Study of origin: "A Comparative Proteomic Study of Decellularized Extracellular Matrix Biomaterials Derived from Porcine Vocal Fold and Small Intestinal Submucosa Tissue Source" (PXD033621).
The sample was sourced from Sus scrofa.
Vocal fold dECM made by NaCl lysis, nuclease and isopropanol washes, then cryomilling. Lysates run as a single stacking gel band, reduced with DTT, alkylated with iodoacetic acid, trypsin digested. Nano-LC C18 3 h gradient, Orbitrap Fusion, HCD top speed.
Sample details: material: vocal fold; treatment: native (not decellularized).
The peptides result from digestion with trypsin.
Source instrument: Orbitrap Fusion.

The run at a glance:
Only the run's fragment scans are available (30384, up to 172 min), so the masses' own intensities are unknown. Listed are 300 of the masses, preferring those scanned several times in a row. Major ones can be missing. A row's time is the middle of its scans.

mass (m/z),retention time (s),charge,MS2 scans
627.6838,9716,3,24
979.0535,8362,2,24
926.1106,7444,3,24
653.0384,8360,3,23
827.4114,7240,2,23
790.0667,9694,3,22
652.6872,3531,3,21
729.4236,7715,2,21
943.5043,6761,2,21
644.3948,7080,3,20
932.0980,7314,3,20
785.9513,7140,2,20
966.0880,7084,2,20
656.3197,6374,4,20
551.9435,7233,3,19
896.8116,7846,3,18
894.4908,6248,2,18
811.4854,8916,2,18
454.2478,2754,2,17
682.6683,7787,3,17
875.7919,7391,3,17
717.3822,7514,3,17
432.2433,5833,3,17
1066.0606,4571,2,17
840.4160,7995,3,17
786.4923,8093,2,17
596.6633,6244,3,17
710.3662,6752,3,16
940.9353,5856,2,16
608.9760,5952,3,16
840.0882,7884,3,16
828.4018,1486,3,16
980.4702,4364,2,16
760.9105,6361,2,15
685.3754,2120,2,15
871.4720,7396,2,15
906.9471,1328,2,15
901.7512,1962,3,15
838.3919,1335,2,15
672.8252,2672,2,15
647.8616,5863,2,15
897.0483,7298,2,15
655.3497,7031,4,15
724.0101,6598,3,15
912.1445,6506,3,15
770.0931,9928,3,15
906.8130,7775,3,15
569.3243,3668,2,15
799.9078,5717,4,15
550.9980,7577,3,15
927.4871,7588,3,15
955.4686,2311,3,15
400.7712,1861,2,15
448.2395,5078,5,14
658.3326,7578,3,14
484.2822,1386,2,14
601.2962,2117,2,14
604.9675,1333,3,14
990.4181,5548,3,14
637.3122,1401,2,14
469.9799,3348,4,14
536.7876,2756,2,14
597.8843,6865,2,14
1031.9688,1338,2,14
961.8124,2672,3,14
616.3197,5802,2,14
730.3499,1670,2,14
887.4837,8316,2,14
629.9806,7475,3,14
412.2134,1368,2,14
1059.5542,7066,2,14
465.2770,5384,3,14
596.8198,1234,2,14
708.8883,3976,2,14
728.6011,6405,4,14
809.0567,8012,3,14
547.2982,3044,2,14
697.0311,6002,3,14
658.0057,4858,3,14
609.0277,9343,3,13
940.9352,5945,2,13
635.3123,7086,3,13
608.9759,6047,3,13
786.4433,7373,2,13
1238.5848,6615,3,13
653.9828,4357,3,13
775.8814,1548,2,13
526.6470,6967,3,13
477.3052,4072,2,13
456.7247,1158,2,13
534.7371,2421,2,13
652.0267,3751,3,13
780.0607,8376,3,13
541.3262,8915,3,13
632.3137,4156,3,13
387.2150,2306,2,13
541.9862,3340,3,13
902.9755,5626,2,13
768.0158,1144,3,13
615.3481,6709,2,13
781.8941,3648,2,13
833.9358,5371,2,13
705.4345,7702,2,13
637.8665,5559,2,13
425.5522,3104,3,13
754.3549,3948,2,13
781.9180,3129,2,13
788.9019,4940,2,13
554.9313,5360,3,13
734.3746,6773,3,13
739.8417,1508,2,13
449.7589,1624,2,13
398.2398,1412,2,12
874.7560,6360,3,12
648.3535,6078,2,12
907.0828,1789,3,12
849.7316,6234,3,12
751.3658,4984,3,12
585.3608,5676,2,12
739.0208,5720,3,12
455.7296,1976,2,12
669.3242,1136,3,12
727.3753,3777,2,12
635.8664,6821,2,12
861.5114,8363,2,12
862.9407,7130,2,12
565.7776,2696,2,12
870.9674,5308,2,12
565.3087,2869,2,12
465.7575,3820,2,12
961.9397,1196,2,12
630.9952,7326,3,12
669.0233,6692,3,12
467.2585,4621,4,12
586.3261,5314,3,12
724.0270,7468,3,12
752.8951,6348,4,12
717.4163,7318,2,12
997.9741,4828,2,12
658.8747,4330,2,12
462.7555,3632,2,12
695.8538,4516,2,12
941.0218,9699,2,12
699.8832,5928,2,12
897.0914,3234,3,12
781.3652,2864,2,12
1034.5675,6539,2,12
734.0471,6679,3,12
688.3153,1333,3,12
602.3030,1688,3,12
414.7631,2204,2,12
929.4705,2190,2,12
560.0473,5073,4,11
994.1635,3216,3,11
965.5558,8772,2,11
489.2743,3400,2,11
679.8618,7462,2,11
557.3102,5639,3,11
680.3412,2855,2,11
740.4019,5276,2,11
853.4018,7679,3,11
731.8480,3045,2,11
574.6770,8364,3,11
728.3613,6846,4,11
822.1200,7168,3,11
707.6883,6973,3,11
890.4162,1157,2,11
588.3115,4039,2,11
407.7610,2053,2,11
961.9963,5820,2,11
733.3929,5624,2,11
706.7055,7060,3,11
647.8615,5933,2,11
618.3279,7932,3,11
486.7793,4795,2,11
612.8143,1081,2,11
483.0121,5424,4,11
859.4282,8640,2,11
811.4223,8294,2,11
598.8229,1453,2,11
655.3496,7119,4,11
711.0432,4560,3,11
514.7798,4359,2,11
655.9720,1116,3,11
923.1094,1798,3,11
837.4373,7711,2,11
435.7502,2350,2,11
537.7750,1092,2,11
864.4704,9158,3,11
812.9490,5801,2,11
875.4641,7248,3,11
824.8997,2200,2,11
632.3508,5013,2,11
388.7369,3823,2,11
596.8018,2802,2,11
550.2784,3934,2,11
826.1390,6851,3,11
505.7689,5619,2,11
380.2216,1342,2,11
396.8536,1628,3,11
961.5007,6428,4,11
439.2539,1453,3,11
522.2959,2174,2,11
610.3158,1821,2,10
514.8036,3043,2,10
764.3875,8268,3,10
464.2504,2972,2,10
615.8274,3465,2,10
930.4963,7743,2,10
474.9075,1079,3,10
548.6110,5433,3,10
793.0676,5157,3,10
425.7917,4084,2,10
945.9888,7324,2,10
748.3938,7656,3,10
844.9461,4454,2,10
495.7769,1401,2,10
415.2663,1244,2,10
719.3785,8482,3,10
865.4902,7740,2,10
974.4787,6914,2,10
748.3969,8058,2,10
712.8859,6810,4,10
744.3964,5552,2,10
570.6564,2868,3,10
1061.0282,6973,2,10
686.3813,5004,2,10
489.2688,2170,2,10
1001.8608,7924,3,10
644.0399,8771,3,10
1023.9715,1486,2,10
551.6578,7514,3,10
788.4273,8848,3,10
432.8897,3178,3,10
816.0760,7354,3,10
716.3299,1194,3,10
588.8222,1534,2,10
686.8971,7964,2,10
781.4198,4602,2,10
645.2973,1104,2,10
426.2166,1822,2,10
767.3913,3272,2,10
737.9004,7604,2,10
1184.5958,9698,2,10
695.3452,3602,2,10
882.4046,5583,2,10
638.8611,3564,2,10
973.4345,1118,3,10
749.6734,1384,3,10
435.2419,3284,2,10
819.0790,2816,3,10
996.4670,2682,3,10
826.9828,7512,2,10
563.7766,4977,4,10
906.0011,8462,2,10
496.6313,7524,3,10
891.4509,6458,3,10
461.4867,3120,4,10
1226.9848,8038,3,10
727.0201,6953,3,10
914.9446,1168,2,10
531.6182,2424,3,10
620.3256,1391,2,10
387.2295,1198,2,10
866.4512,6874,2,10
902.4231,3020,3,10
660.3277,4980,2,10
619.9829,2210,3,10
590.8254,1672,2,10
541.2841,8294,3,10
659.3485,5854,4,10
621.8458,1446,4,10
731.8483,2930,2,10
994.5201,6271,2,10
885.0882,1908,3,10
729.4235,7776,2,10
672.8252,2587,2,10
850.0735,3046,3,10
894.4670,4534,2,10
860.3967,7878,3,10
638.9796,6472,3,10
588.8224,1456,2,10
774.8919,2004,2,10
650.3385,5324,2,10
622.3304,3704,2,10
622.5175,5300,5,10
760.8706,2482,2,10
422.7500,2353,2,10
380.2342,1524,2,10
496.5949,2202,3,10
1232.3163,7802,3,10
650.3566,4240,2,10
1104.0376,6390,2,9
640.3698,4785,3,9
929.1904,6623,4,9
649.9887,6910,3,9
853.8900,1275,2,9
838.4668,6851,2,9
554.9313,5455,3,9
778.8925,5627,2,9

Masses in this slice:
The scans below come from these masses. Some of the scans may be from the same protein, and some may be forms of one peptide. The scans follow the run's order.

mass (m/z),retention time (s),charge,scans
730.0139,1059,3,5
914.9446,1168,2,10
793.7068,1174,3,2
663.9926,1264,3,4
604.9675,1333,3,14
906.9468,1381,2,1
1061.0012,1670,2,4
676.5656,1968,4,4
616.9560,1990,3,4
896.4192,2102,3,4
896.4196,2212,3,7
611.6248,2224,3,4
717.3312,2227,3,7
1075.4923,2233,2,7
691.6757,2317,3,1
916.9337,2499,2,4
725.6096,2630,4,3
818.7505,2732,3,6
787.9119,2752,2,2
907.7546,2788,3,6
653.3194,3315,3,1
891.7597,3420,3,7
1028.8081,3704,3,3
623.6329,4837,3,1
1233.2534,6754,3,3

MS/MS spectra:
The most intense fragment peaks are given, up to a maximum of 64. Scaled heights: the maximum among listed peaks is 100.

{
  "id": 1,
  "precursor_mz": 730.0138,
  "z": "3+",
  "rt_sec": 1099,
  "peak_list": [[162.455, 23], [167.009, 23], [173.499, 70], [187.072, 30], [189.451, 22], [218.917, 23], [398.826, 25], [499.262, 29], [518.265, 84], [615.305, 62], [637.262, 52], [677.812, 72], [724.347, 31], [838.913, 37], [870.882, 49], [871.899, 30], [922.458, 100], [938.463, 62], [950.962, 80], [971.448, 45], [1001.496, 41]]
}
Possible identities:
1. GETGPAGRP[Oxidation]GEAGPP[Oxidation]GPP[Oxidation]GPAGEK | 0.30
Source protein: Collagen type I alpha 1 chain (COL1A1, A0A8D1NJM6), if the peptide is right
Explained peaks:
* 187.072 = b2
* 518.265 = y11^2+
* 724.347 = p-NH3^3+
* 922.458 = y20^2+
* 938.463 = y10
* 950.962 = y21^2+
* 1001.496 = y22^2+

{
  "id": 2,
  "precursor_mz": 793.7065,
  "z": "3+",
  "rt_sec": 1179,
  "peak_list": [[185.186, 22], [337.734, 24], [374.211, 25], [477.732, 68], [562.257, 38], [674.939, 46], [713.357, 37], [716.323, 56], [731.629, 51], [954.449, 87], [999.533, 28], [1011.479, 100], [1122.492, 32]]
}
Possible identities:
1. GDTGAKGEP[Oxidation]GPTGVQGPP[Oxidation]GPAGEEGK | 0.30
Source protein: Collagen type I alpha 1 chain (COL1A1, A0A8D1NJM6), if the peptide is right
Explained peaks:
* 477.732 = y10^2+
* 562.257 = b13-H2O^2+
* 716.323 = b8
* 954.449 = y10
* 1011.479 = y11
* 1122.492 = y12-NH3

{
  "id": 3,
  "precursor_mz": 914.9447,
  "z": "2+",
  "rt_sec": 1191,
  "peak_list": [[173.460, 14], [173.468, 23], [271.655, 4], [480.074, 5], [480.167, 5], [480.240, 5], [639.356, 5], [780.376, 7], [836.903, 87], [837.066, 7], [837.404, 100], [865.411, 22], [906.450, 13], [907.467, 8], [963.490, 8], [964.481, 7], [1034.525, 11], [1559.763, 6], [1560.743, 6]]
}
Possible identities:
1. VGP[Oxidation]P[Oxidation]GPSGNAGPP[Oxidation]GPP[Oxidation]GPAGK | 0.25
Source protein: Collagen type I alpha 1 chain (COL1A1, A0A8D1NJM6), if the peptide is right
Explained peaks:
* 639.356 = y7
* 780.376 = y18^2+
* 836.903 = y19^2+
* 837.404 = y19^2+ M+1
* 865.411 = y20^2+
* 963.490 = y11
* 1034.525 = y12
* 1559.763 = y18

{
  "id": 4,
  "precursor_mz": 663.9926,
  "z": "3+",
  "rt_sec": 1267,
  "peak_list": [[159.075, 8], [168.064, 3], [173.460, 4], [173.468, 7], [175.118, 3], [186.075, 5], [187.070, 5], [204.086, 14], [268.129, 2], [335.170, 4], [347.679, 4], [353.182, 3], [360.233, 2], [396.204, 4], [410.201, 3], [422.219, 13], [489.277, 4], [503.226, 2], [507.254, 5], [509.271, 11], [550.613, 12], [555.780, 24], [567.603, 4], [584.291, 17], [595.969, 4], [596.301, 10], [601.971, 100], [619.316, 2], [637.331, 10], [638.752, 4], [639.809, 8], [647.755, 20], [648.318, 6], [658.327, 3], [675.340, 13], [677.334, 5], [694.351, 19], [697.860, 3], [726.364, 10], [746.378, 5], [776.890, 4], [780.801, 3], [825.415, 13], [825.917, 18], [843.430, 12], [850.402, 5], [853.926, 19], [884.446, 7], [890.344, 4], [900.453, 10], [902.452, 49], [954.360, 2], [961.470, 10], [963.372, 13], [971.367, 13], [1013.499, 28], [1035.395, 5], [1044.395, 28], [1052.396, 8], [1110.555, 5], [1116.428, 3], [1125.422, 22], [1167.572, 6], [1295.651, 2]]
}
Possible identities:
1. GEPGPTGVQGPP[Oxidation]GPAGEEGKR | 0.90
Source protein: Collagen type I alpha 1 chain (COL1A1, A0A8D1NJM6)
Explained peaks:
* 159.075 = a2
* 175.118 = y1
* 187.070 = b2
* 268.129 = internal GPP[Oxidation]
* 353.182 = internal PGPT
* 360.233 = y3
* 410.201 = internal PGPTG
* 422.219 = y8^2+
* 489.277 = y4
* 507.254 = y10^2+
* 509.271 = internal PGPTGV
* 555.780 = y11^2+
* 584.291 = y12^2+
* 601.971 = y19^3+
* 639.809 = y13-NH3^2+
* 648.318 = y13^2+
* 675.340 = y6
* 697.860 = y14^2+
* 726.364 = y15^2+
* 746.378 = y7
* 776.890 = y16^2+
* 825.415 = y17^2+
* 825.917 = y17^2+ M+1
* 843.430 = y8
* 853.926 = y18^2+
* 900.453 = y9
* 902.452 = y19^2+
* 1013.499 = y10
* 1110.555 = y11
* 1167.572 = y12

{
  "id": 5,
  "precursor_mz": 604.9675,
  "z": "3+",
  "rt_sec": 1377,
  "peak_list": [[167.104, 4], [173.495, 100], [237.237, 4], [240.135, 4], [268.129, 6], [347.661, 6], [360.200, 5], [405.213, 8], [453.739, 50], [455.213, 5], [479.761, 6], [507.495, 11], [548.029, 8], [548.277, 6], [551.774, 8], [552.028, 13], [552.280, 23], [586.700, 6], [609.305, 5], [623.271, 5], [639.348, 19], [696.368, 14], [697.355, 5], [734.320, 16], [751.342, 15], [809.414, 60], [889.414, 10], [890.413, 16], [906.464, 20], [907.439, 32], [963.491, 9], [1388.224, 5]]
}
Possible identities:
1. VGPP[Oxidation]GPSGNAGPP[Oxidation]GPP[Oxidation]GPAGK | 0.30
Source protein: Collagen type I alpha 1 chain (COL1A1, A0A8D1NJM6), if the peptide is right
Explained peaks:
* 268.129 = internal GPP[Oxidation]
* 405.213 = y9^2+
* 453.739 = y10^2+
* 639.348 = y7
* 696.368 = y8
* 809.414 = y9
* 889.414 = b11-H2O
* 890.413 = b11-NH3
* 906.464 = y10
* 907.439 = b11
* 963.491 = y11

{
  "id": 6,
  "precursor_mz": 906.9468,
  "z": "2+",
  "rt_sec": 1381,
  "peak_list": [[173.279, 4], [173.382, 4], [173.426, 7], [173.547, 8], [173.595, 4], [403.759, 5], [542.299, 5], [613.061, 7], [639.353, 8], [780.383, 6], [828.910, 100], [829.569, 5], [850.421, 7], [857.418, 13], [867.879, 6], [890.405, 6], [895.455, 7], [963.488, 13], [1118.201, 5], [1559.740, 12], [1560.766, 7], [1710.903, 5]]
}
Possible identities:
1. VGPP[Oxidation]GPSGNAGPP[Oxidation]GPP[Oxidation]GPAGK | 0.30
Source protein: Collagen type I alpha 1 chain (COL1A1, A0A8D1NJM6), if the peptide is right
Explained peaks:
* 542.299 = y6
* 639.353 = y7
* 780.383 = y18^2+
* 828.910 = y19^2+
* 850.421 = b10
* 857.418 = y20^2+
* 890.405 = b11-NH3
* 963.488 = y11
* 1559.740 = y18

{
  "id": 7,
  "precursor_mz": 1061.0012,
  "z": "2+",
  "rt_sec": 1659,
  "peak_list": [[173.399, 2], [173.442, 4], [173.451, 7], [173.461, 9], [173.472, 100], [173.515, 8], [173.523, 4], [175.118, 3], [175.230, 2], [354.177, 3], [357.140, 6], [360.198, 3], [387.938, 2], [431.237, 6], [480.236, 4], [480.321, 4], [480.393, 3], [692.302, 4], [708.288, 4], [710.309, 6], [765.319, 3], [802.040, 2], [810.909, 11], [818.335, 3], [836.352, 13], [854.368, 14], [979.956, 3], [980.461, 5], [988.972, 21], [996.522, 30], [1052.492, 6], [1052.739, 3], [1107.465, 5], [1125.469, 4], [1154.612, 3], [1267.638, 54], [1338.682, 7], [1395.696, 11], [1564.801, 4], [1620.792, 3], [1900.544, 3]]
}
Possible identities:
1. GSP[Oxidation]GADGPAGAP[Oxidation]GTP[Oxidation]GPQGIAGQR | 0.35
Source protein: Collagen type I alpha 1 chain (COL1A1, A0A8D1NJM6), if the peptide is right
Explained peaks:
* 175.118 = y1
* 357.140 = internal P[Oxidation]GAD
* 360.198 = y3
* 431.237 = y4
* 708.288 = b9-H2O
* 765.319 = b10-H2O
* 810.909 = y18^2+
* 836.352 = b11-H2O
* 854.368 = b11
* 979.956 = y22-H2O^2+
* 980.461 = y22-NH3^2+
* 988.972 = y22^2+
* 996.522 = y10
* 1052.492 = p-NH3^2+
* 1107.465 = b14-H2O
* 1125.469 = b14
* 1267.638 = y13
* 1338.682 = y14
* 1395.696 = y15
* 1620.792 = y18

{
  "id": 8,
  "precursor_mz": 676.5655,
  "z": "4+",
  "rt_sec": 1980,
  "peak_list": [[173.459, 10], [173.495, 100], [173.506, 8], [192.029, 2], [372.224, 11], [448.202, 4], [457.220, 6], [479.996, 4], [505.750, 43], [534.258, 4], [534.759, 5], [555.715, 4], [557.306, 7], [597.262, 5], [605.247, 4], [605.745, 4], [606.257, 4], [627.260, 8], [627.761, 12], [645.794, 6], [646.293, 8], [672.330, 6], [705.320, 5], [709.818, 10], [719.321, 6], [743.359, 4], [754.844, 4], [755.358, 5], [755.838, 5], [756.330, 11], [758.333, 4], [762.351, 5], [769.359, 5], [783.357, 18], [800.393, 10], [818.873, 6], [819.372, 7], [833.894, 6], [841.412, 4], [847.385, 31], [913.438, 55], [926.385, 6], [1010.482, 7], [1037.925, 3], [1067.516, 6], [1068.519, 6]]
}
Possible identities:
1. GAP[Oxidation]GDRGEP[Oxidation]GPP[Oxidation]GPAGFAGPP[Oxidation]GADGQPGAK | 0.35
Source protein: Collagen type I alpha 1 chain (COL1A1, A0A8D1NJM6), if the peptide is right
Explained peaks:
* 372.224 = y4
* 457.220 = y10^2+
* 505.750 = y11^2+
* 534.258 = y12^2+
* 534.759 = y12^2+ M+1
* 557.306 = y6
* 597.262 = b13^2+
* 645.794 = b14^2+
* 646.293 = b14^2+ M+1
* 672.330 = y7
* 709.818 = b16^2+
* 743.359 = y8
* 756.330 = b8
* 783.357 = b17^2+
* 800.393 = y9
* 818.873 = b18^2+
* 819.372 = b18^2+ M+1
* 847.385 = b19^2+
* 913.438 = y10
* 926.385 = b10
* 1010.482 = y11
* 1067.516 = y12
* 1068.519 = y12 M+1

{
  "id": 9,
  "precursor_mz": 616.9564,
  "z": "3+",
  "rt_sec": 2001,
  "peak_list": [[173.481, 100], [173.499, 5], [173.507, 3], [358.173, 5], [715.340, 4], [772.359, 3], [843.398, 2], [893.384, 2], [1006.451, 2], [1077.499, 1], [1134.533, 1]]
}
Possible identities:
1. GPP[Oxidation]GPM[Oxidation]GPP[Oxidation]GLAGPP[Oxidation]GESGR | 0.10
2. GP[Oxidation]P[Oxidation]GPMGPP[Oxidation]GLAGPP[Oxidation]GESGR | 0.05
3. GPP[Oxidation]GP[Oxidation]MGPP[Oxidation]GLAGPP[Oxidation]GESGR | 0.05
4. GPP[Oxidation]GPMGP[Oxidation]P[Oxidation]GLAGPP[Oxidation]GESGR | 0.05
Source protein: Collagen type I alpha 1 chain (COL1A1, A0A8D1NJM6), if the peptide is right
Explained peaks (top candidate):
* 358.173 = y7^2+
* 715.340 = y7
* 772.359 = y8
* 843.398 = y9
* 893.384 = b10
* 1077.499 = b12
* 1134.533 = b13

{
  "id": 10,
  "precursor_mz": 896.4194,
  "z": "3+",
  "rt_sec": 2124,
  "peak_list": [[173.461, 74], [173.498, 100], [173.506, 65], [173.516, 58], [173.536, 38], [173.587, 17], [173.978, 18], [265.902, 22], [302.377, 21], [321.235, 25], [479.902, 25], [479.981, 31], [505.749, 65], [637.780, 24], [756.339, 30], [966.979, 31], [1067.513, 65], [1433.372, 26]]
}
Possible identities:
1. GAP[Oxidation]GDRGEP[Oxidation]GPPGPAGFAGPPGADGQP[Oxidation]GAK | 0.10
2. GAP[Oxidation]GDRGEP[Oxidation]GPPGPAGFAGPP[Oxidation]GADGQPGAK | 0.10
3. GAP[Oxidation]GDRGEPGPP[Oxidation]GPAGFAGPPGADGQP[Oxidation]GAK | 0.10
4. GAP[Oxidation]GDRGEPGPP[Oxidation]GPAGFAGPP[Oxidation]GADGQPGAK | 0.10
Source protein: Collagen type I alpha 1 chain (COL1A1, A0A8D1NJM6), if the peptide is right
Explained peaks (top candidate):
* 505.749 = y11^2+
* 637.780 = b14^2+
* 756.339 = b8
* 1067.513 = y12

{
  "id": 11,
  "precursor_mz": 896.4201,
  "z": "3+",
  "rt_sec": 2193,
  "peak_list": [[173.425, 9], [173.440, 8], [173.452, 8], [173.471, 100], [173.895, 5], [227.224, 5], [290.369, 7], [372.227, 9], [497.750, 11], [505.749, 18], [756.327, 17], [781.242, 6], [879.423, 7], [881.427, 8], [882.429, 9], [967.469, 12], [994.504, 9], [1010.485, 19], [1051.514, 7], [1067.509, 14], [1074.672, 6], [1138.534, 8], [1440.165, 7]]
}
Possible identities:
1. GAP[Oxidation]GDRGEP[Oxidation]GPPGPAGFAGPP[Oxidation]GADGQPGAK | 0.25
2. GAP[Oxidation]GDRGEPGPP[Oxidation]GPAGFAGPP[Oxidation]GADGQPGAK | 0.10
Source protein: Collagen type I alpha 1 chain (COL1A1, A0A8D1NJM6), if the peptide is right
Explained peaks (top candidate):
* 372.227 = y4
* 505.749 = y11^2+
* 756.327 = b8
* 881.427 = y20^2+
* 1010.485 = y11
* 1067.509 = y12
* 1138.534 = y13

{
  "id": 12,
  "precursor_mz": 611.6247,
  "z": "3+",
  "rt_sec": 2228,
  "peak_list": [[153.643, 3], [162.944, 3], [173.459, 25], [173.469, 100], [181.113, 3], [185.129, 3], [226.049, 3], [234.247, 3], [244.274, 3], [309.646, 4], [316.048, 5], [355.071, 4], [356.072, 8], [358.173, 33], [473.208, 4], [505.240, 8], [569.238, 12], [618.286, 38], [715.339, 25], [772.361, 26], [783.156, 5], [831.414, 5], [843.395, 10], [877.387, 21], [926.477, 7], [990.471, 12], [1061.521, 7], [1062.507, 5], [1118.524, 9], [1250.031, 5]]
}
Possible identities:
1. GPP[Oxidation]GPM[Oxidation]GPPGLAGPP[Oxidation]GESGR | 0.10
2. GPP[Oxidation]GPMGPP[Oxidation]GLAGPP[Oxidation]GESGR | 0.10
3. GPP[Oxidation]GP[Oxidation]MGPPGLAGPP[Oxidation]GESGR | 0.05
4. GP[Oxidation]P[Oxidation]GPMGPPGLAGPP[Oxidation]GESGR | 0.05
Source protein: Collagen type I alpha 1 chain (COL1A1, A0A8D1NJM6), if the peptide is right
Explained peaks (top candidate):
* 185.129 = internal LA
* 309.646 = y6^2+
* 358.173 = y7^2+
* 505.240 = y5
* 569.238 = b6
* 618.286 = y6
* 715.339 = y7
* 772.361 = y8
* 843.395 = y9
* 877.387 = b10
* 926.477 = b11-CH4SO
* 990.471 = b11
* 1061.521 = b12
* 1118.524 = b13

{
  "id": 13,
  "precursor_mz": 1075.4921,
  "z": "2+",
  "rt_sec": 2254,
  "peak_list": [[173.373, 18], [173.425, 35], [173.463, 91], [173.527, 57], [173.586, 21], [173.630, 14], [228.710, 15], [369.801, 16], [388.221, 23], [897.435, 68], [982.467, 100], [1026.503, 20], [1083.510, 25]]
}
Possible identities:
1. GEP[Oxidation]GPP[Oxidation]GPAGFAGPP[Oxidation]GADGQP[Oxidation]GAK | 0.30
Source protein: Collagen type I alpha 1 chain (COL1A1, A0A8D1NJM6), if the peptide is right
Explained peaks:
* 388.221 = y4
* 897.435 = y20^2+
* 982.467 = y22^2+
* 1026.503 = y11
* 1083.510 = y12

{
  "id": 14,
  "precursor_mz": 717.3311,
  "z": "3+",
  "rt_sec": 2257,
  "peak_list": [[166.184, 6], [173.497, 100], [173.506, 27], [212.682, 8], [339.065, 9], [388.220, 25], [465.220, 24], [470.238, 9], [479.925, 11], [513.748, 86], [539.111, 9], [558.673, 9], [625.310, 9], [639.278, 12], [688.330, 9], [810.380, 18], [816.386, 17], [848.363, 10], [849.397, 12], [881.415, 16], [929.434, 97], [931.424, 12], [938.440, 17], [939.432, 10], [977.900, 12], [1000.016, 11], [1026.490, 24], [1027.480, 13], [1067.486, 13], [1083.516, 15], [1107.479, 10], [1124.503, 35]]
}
Possible identities:
1. GEP[Oxidation]GPP[Oxidation]GPAGFAGPP[Oxidation]GADGQP[Oxidation]GAK | 0.30
Source protein: Collagen type I alpha 1 chain (COL1A1, A0A8D1NJM6), if the peptide is right
Explained peaks:
* 388.220 = y4
* 465.220 = y10^2+
* 513.748 = y11^2+
* 688.330 = y7
* 816.386 = y9
* 929.434 = y10
* 1026.490 = y11
* 1067.486 = b12
* 1083.516 = y12
* 1124.503 = b13

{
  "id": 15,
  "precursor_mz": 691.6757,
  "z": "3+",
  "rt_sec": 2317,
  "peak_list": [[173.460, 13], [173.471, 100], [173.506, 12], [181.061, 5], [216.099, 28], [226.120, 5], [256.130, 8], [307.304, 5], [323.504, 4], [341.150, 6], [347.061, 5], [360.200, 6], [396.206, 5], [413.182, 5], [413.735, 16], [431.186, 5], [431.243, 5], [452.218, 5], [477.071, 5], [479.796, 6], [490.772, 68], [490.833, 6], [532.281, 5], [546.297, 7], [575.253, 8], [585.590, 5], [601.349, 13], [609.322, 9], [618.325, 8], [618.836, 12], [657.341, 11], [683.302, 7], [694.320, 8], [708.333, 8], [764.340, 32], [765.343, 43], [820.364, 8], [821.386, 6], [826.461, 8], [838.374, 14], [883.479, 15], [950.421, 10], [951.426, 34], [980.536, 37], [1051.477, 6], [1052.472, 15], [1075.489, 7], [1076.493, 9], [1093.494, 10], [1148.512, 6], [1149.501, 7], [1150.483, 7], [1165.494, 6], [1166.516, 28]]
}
Possible identities:
1. GSPGADGPAGAPGTPGPQGIAGQR | 0.90
Source protein: Collagen type I alpha 1 chain (COL1A1, A0A8D1NJM6)
Explained peaks:
* 226.120 = internal PGA
* 256.130 = internal PGT
* 341.150 = internal PGAD
* 360.200 = y3
* 413.735 = y8^2+
* 431.243 = y4
* 490.772 = y10^2+
* 532.281 = y11-H2O^2+
* 601.349 = y6
* 609.322 = y13-H2O^2+
* 618.325 = y13^2+
* 820.364 = b11-H2O
* 826.461 = y8
* 838.374 = b11
* 883.479 = y9
* 980.536 = y10
* 1075.489 = b14-H2O
* 1076.493 = b14-H2O M+1
* 1093.494 = b14

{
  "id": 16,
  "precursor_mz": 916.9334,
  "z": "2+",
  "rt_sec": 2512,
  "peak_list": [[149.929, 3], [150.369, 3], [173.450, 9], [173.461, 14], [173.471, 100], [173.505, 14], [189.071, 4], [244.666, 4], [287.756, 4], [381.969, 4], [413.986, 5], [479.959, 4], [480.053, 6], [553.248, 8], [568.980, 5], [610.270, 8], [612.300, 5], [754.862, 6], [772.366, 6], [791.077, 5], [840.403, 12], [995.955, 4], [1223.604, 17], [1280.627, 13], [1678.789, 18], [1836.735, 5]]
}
Possible identities:
1. GPP[Oxidation]GPMGPP[Oxidation]GLAGPP[Oxidation]GESGR | 0.35
Source protein: Collagen type I alpha 1 chain (COL1A1, A0A8D1NJM6), if the peptide is right
Explained peaks:
* 553.248 = b6
* 610.270 = b7
* 612.300 = y13^2+
* 754.862 = y16^2+
* 772.366 = y8
* 1223.604 = y13
* 1280.627 = y14
* 1678.789 = y18

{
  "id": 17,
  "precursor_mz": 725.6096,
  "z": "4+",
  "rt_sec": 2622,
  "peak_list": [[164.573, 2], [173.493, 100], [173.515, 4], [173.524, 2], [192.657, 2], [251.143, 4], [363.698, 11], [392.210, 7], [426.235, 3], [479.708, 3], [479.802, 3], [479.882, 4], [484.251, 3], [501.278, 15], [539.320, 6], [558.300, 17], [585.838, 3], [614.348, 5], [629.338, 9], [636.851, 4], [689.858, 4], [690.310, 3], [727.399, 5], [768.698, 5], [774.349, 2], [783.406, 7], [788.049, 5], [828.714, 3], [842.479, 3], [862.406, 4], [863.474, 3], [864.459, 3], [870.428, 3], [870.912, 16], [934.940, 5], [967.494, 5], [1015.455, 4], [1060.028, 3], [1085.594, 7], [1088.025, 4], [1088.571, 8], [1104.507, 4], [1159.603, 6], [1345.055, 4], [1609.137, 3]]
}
Possible identities:
1. GLTGPIGPP[Oxidation]GPAGAP[Oxidation]GDKGETGP[Oxidation]SGPAGPTGAR | 0.35
Source protein: Collagen type I alpha 1 chain (COL1A1, A0A8D1NJM6), if the peptide is right
Explained peaks:
* 251.143 = y5^2+
* 363.698 = y8^2+
* 392.210 = y9^2+
* 426.235 = b5
* 484.251 = y5-NH3
* 501.278 = y5
* 539.320 = b6
* 558.300 = y6
* 629.338 = y7
* 768.698 = y26^3+
* 783.406 = y9
* 862.406 = y19-NH3^2+
* 863.474 = b10
* 870.912 = y19^2+
* 934.940 = y21^2+
* 1088.571 = b13
* 1159.603 = b14

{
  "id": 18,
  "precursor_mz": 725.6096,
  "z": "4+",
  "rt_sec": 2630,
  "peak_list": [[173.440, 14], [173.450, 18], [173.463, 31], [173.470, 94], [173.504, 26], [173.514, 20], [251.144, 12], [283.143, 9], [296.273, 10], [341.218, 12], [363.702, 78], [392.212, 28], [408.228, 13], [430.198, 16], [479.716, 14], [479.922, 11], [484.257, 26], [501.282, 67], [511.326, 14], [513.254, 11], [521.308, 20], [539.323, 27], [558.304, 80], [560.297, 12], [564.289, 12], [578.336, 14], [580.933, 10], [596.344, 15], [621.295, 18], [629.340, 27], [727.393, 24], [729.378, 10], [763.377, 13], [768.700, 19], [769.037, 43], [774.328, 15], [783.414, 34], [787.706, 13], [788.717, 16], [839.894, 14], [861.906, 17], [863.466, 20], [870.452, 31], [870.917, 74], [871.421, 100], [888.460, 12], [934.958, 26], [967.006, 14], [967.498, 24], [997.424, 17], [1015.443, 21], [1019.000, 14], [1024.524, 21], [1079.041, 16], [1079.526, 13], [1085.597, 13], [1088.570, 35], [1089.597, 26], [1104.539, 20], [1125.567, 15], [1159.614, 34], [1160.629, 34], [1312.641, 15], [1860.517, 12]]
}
Possible identities: unassigned

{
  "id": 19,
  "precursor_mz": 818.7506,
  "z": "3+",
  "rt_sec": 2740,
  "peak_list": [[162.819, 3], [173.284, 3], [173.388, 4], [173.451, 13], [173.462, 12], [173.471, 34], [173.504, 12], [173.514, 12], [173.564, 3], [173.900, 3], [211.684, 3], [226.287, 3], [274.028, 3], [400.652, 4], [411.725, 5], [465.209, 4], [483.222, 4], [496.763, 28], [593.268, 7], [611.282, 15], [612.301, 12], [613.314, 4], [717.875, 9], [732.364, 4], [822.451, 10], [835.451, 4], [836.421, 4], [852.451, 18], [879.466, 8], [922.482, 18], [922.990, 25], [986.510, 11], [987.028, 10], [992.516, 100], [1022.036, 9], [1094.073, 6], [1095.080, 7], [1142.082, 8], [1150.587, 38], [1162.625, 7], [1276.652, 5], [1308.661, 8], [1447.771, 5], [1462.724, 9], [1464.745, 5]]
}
Possible identities:
1. GPP[Oxidation]GSAGAPGKDGLNGLP[Oxidation]GPIGP[Oxidation]P[Oxidation]GPR | 0.20
2. GPP[Oxidation]GSAGAPGKDGLNGLP[Oxidation]GPIGPP[Oxidation]GP[Oxidation]R | 0.20
Source protein: Collagen type I alpha 1 chain (COL1A1, A0A8D1NJM6), if the peptide is right
Explained peaks (top candidate):
* 411.725 = y8^2+
* 465.209 = b6-H2O
* 483.222 = b6
* 496.763 = y10^2+
* 593.268 = b8-H2O
* 611.282 = b8
* 612.301 = y6
* 822.451 = y8
* 879.466 = y9
* 922.482 = y19^2+
* 922.990 = y19^2+ M+1
* 986.510 = y21^2+
* 992.516 = y10
* 1022.036 = y22^2+
* 1094.073 = y24^2+
* 1142.082 = y25-NH3^2+
* 1150.587 = y25^2+
* 1162.625 = y12
* 1276.652 = y13
* 1462.724 = b17

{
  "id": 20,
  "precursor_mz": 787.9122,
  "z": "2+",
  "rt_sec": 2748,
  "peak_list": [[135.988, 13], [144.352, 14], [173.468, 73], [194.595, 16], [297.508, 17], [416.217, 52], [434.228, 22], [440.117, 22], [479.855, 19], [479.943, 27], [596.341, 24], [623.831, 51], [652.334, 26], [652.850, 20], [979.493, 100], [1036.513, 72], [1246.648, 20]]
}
Possible identities:
1. GLTGPIGPP[Oxidation]GPAGAPGDK | 0.35
Source protein: Collagen type I alpha 1 chain (COL1A1, A0A8D1NJM6), if the peptide is right
Explained peaks:
* 416.217 = y4
* 596.341 = b7
* 623.831 = y14^2+
* 652.334 = y15^2+
* 979.493 = y11
* 1036.513 = y12
* 1246.648 = y14

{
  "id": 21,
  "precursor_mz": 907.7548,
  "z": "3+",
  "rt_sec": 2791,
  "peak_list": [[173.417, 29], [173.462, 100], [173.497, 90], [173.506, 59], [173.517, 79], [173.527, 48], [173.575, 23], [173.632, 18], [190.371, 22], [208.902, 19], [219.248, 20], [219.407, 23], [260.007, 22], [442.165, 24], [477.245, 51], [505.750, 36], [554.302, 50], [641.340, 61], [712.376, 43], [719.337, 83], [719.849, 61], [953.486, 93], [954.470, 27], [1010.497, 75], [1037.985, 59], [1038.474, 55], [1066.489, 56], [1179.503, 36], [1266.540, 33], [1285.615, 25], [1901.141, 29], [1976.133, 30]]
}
Possible identities:
1. GFSGLQGPP[Oxidation]GP[Oxidation]P[Oxidation]GSP[Oxidation]GEQGPSGASGPAGPR | 0.20
2. GFSGLQGP[Oxidation]P[Oxidation]GPP[Oxidation]GSP[Oxidation]GEQGPSGASGPAGPR | 0.20
Source protein: Collagen type I alpha 1 chain (COL1A1, A0A8D1NJM6), if the peptide is right
Explained peaks (top candidate):
* 477.245 = y11^2+
* 505.750 = y12^2+
* 554.302 = y6
* 641.340 = y7
* 712.376 = y8
* 719.337 = y16^2+
* 953.486 = y11
* 1010.497 = y12
* 1037.985 = y23^2+
* 1066.489 = y24^2+

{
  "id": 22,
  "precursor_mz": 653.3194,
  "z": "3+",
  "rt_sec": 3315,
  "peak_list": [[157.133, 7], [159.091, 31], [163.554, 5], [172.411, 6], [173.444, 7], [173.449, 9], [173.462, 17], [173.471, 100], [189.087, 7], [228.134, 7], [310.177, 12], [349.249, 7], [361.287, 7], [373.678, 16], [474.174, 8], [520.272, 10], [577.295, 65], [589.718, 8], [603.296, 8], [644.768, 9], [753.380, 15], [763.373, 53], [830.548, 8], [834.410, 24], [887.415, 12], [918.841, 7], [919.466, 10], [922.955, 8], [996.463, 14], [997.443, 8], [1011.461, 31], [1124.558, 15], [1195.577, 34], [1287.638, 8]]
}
Possible identities:
1. LAVTSHGSPC[Carboxymethyl]LAWGSSQAK | 0.90
Source protein: Prothrombin (F2, Q19AZ8)
Explained peaks:
* 157.133 = a2
* 159.091 = immonium W
* 189.087 = internal TS
* 373.678 = y7-NH3^2+
* 520.272 = y5
* 577.295 = y6
* 763.373 = y7
* 834.410 = y8
* 887.415 = y17^2+
* 1011.461 = b10
* 1195.577 = b12

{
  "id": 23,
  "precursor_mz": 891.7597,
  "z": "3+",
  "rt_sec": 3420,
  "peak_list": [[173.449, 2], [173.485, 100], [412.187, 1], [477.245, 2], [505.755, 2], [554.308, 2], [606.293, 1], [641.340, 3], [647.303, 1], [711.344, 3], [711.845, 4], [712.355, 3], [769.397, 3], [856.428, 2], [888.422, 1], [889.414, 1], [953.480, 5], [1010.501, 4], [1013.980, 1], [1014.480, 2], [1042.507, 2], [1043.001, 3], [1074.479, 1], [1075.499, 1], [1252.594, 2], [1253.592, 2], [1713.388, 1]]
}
Possible identities:
1. GFSGLQGPPGPP[Oxidation]GSPGEQGPSGASGPAGPR | 0.35
Source protein: Collagen type I alpha 1 chain (COL1A1, A0A8D1NJM6), if the peptide is right
Explained peaks:
* 412.187 = internal PGEQ
* 477.245 = y11^2+
* 505.755 = y12^2+
* 554.308 = y6
* 641.340 = y7
* 711.344 = y16^2+
* 711.845 = y16^2+ M+1
* 769.397 = y9
* 856.428 = y10
* 888.422 = y20^2+
* 953.480 = y11
* 1010.501 = y12
* 1013.980 = y23^2+
* 1014.480 = y23^2+ M+1
* 1042.507 = y24^2+
* 1043.001 = y24^2+ M+1
* 1252.594 = b14
* 1253.592 = b14 M+1

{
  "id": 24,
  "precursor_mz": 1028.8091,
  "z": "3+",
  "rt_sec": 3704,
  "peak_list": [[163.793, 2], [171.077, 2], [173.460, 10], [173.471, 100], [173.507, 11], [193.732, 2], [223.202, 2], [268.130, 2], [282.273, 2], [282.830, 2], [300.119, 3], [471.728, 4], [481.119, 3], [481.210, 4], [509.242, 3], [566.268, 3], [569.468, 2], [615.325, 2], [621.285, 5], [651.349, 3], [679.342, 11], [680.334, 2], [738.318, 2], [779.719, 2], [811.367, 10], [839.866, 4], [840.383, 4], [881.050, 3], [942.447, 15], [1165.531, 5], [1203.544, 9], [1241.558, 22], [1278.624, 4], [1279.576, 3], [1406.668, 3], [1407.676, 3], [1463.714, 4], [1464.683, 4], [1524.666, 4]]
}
Possible identities:
1. GLP[Oxidation]GPP[Oxidation]GAP[Oxidation]GPQGFQGPPGEP[Oxidation]GEPGASGPM[Oxidation]GPR | 0.25
2. GLP[Oxidation]GP[Oxidation]PGAP[Oxidation]GPQGFQGPPGEP[Oxidation]GEP[Oxidation]GASGPMGPR | 0.10
Source protein: Collagen type I alpha 1 chain (COL1A1, A0A8D1NJM6), if the peptide is right
Explained peaks (top candidate):
* 268.130 = internal P[Oxidation]GP
* 300.119 = internal GEP[Oxidation]
* 471.728 = y10^2+
* 621.285 = y13^2+
* 651.349 = a8
* 679.342 = b8
* 811.367 = y17^2+
* 942.447 = y10
* 1203.544 = y25^2+
* 1241.558 = y13
* 1278.624 = b14
* 1406.668 = b15
* 1407.676 = b15 M+1
* 1524.666 = y16

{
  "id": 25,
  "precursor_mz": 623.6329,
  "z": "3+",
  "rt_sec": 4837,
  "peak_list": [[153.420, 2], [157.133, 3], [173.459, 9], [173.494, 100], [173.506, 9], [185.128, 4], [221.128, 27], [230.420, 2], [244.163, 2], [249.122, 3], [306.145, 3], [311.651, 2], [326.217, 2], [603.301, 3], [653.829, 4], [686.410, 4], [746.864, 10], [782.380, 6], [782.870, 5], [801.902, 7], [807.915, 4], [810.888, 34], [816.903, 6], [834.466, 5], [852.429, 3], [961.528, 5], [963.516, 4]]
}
Possible identities:
1. TFGAGEADC[Carboxymethyl]GLRPLFEK | 0.90
Source protein: Prothrombin (F2, Q19AZ8)
Explained peaks:
* 221.128 = a2
* 249.122 = b2
* 306.145 = b3
* 653.829 = y11^2+
* 746.864 = y13^2+
* 782.380 = y14^2+
* 810.888 = y15^2+

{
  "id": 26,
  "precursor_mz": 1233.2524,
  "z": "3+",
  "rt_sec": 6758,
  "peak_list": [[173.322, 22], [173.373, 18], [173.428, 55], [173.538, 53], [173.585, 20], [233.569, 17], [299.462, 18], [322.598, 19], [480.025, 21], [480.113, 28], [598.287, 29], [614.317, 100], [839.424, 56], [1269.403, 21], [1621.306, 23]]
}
Possible identities: no peptide assigned

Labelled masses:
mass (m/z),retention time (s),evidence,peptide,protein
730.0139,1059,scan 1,GETGPAGRP[Oxidation]GEAGPP[Oxidation]GPP[Oxidation]GPAGEK (only a guess),"COL1A1, if the peptide is right"
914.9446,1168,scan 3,VGP[Oxidation]P[Oxidation]GPSGNAGPP[Oxidation]GPP[Oxidation]GPAGK (only a guess),"COL1A1, if the peptide is right"
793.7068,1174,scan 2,GDTGAKGEP[Oxidation]GPTGVQGPP[Oxidation]GPAGEEGK (only a guess),"COL1A1, if the peptide is right"
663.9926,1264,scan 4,GEPGPTGVQGPP[Oxidation]GPAGEEGKR,COL1A1
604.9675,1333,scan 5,VGPP[Oxidation]GPSGNAGPP[Oxidation]GPP[Oxidation]GPAGK (only a guess),"COL1A1, if the peptide is right"
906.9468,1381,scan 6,VGPP[Oxidation]GPSGNAGPP[Oxidation]GPP[Oxidation]GPAGK (only a guess),"COL1A1, if the peptide is right"
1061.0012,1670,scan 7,GSP[Oxidation]GADGPAGAP[Oxidation]GTP[Oxidation]GPQGIAGQR (only a guess),"COL1A1, if the peptide is right"
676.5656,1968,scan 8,GAP[Oxidation]GDRGEP[Oxidation]GPP[Oxidation]GPAGFAGPP[Oxidation]GADGQPGAK (only a guess),"COL1A1, if the peptide is right"
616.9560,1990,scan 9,GPP[Oxidation]GPM[Oxidation]GPP[Oxidation]GLAGPP[Oxidation]GESGR (only a guess),"COL1A1, if the peptide is right"
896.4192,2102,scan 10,GAP[Oxidation]GDRGEP[Oxidation]GPPGPAGFAGPPGADGQP[Oxidation]GAK (only a guess),"COL1A1, if the peptide is right"
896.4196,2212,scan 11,GAP[Oxidation]GDRGEP[Oxidation]GPPGPAGFAGPP[Oxidation]GADGQPGAK (only a guess),"COL1A1, if the peptide is right"
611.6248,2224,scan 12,GPP[Oxidation]GPM[Oxidation]GPPGLAGPP[Oxidation]GESGR (only a guess),"COL1A1, if the peptide is right"
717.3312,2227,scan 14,GEP[Oxidation]GPP[Oxidation]GPAGFAGPP[Oxidation]GADGQP[Oxidation]GAK (only a guess),"COL1A1, if the peptide is right"
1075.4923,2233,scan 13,GEP[Oxidation]GPP[Oxidation]GPAGFAGPP[Oxidation]GADGQP[Oxidation]GAK (only a guess),"COL1A1, if the peptide is right"
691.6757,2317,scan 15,GSPGADGPAGAPGTPGPQGIAGQR,COL1A1
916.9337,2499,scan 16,GPP[Oxidation]GPMGPP[Oxidation]GLAGPP[Oxidation]GESGR (only a guess),"COL1A1, if the peptide is right"
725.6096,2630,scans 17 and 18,GLTGPIGPP[Oxidation]GPAGAP[Oxidation]GDKGETGP[Oxidation]SGPAGPTGAR (only a guess),"COL1A1, if the peptide is right"
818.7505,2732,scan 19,GPP[Oxidation]GSAGAPGKDGLNGLP[Oxidation]GPIGP[Oxidation]P[Oxidation]GPR (only a guess),"COL1A1, if the peptide is right"
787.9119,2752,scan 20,GLTGPIGPP[Oxidation]GPAGAPGDK (only a guess),"COL1A1, if the peptide is right"
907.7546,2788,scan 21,GFSGLQGPP[Oxidation]GP[Oxidation]P[Oxidation]GSP[Oxidation]GEQGPSGASGPAGPR (only a guess),"COL1A1, if the peptide is right"
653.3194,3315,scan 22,LAVTSHGSPC[Carboxymethyl]LAWGSSQAK,F2
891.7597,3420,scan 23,GFSGLQGPPGPP[Oxidation]GSPGEQGPSGASGPAGPR (only a guess),"COL1A1, if the peptide is right"
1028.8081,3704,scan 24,GLP[Oxidation]GPP[Oxidation]GAP[Oxidation]GPQGFQGPPGEP[Oxidation]GEPGASGPM[Oxidation]GPR (only a guess),"COL1A1, if the peptide is right"
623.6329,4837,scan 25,TFGAGEADC[Carboxymethyl]GLRPLFEK,F2
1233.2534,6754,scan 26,unassigned,-

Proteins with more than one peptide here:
- Scans 4 and 15: 2 peptides of Collagen type I alpha 1 chain (COL1A1, A0A8D1NJM6). These scans cover residues 451-471 and 937-960 of its 1486 residues. Scans 1, 2, 3, 5, 6, 7, 8, 9, 10, 11, 12, 13, 14, 16, 17, 19, 20, 21, 23 and 24 may belong here too.
- Scans 22 and 25: 2 peptides of Prothrombin (F2, Q19AZ8). These scans cover residues 226-244 and 329-345 of its 623 residues.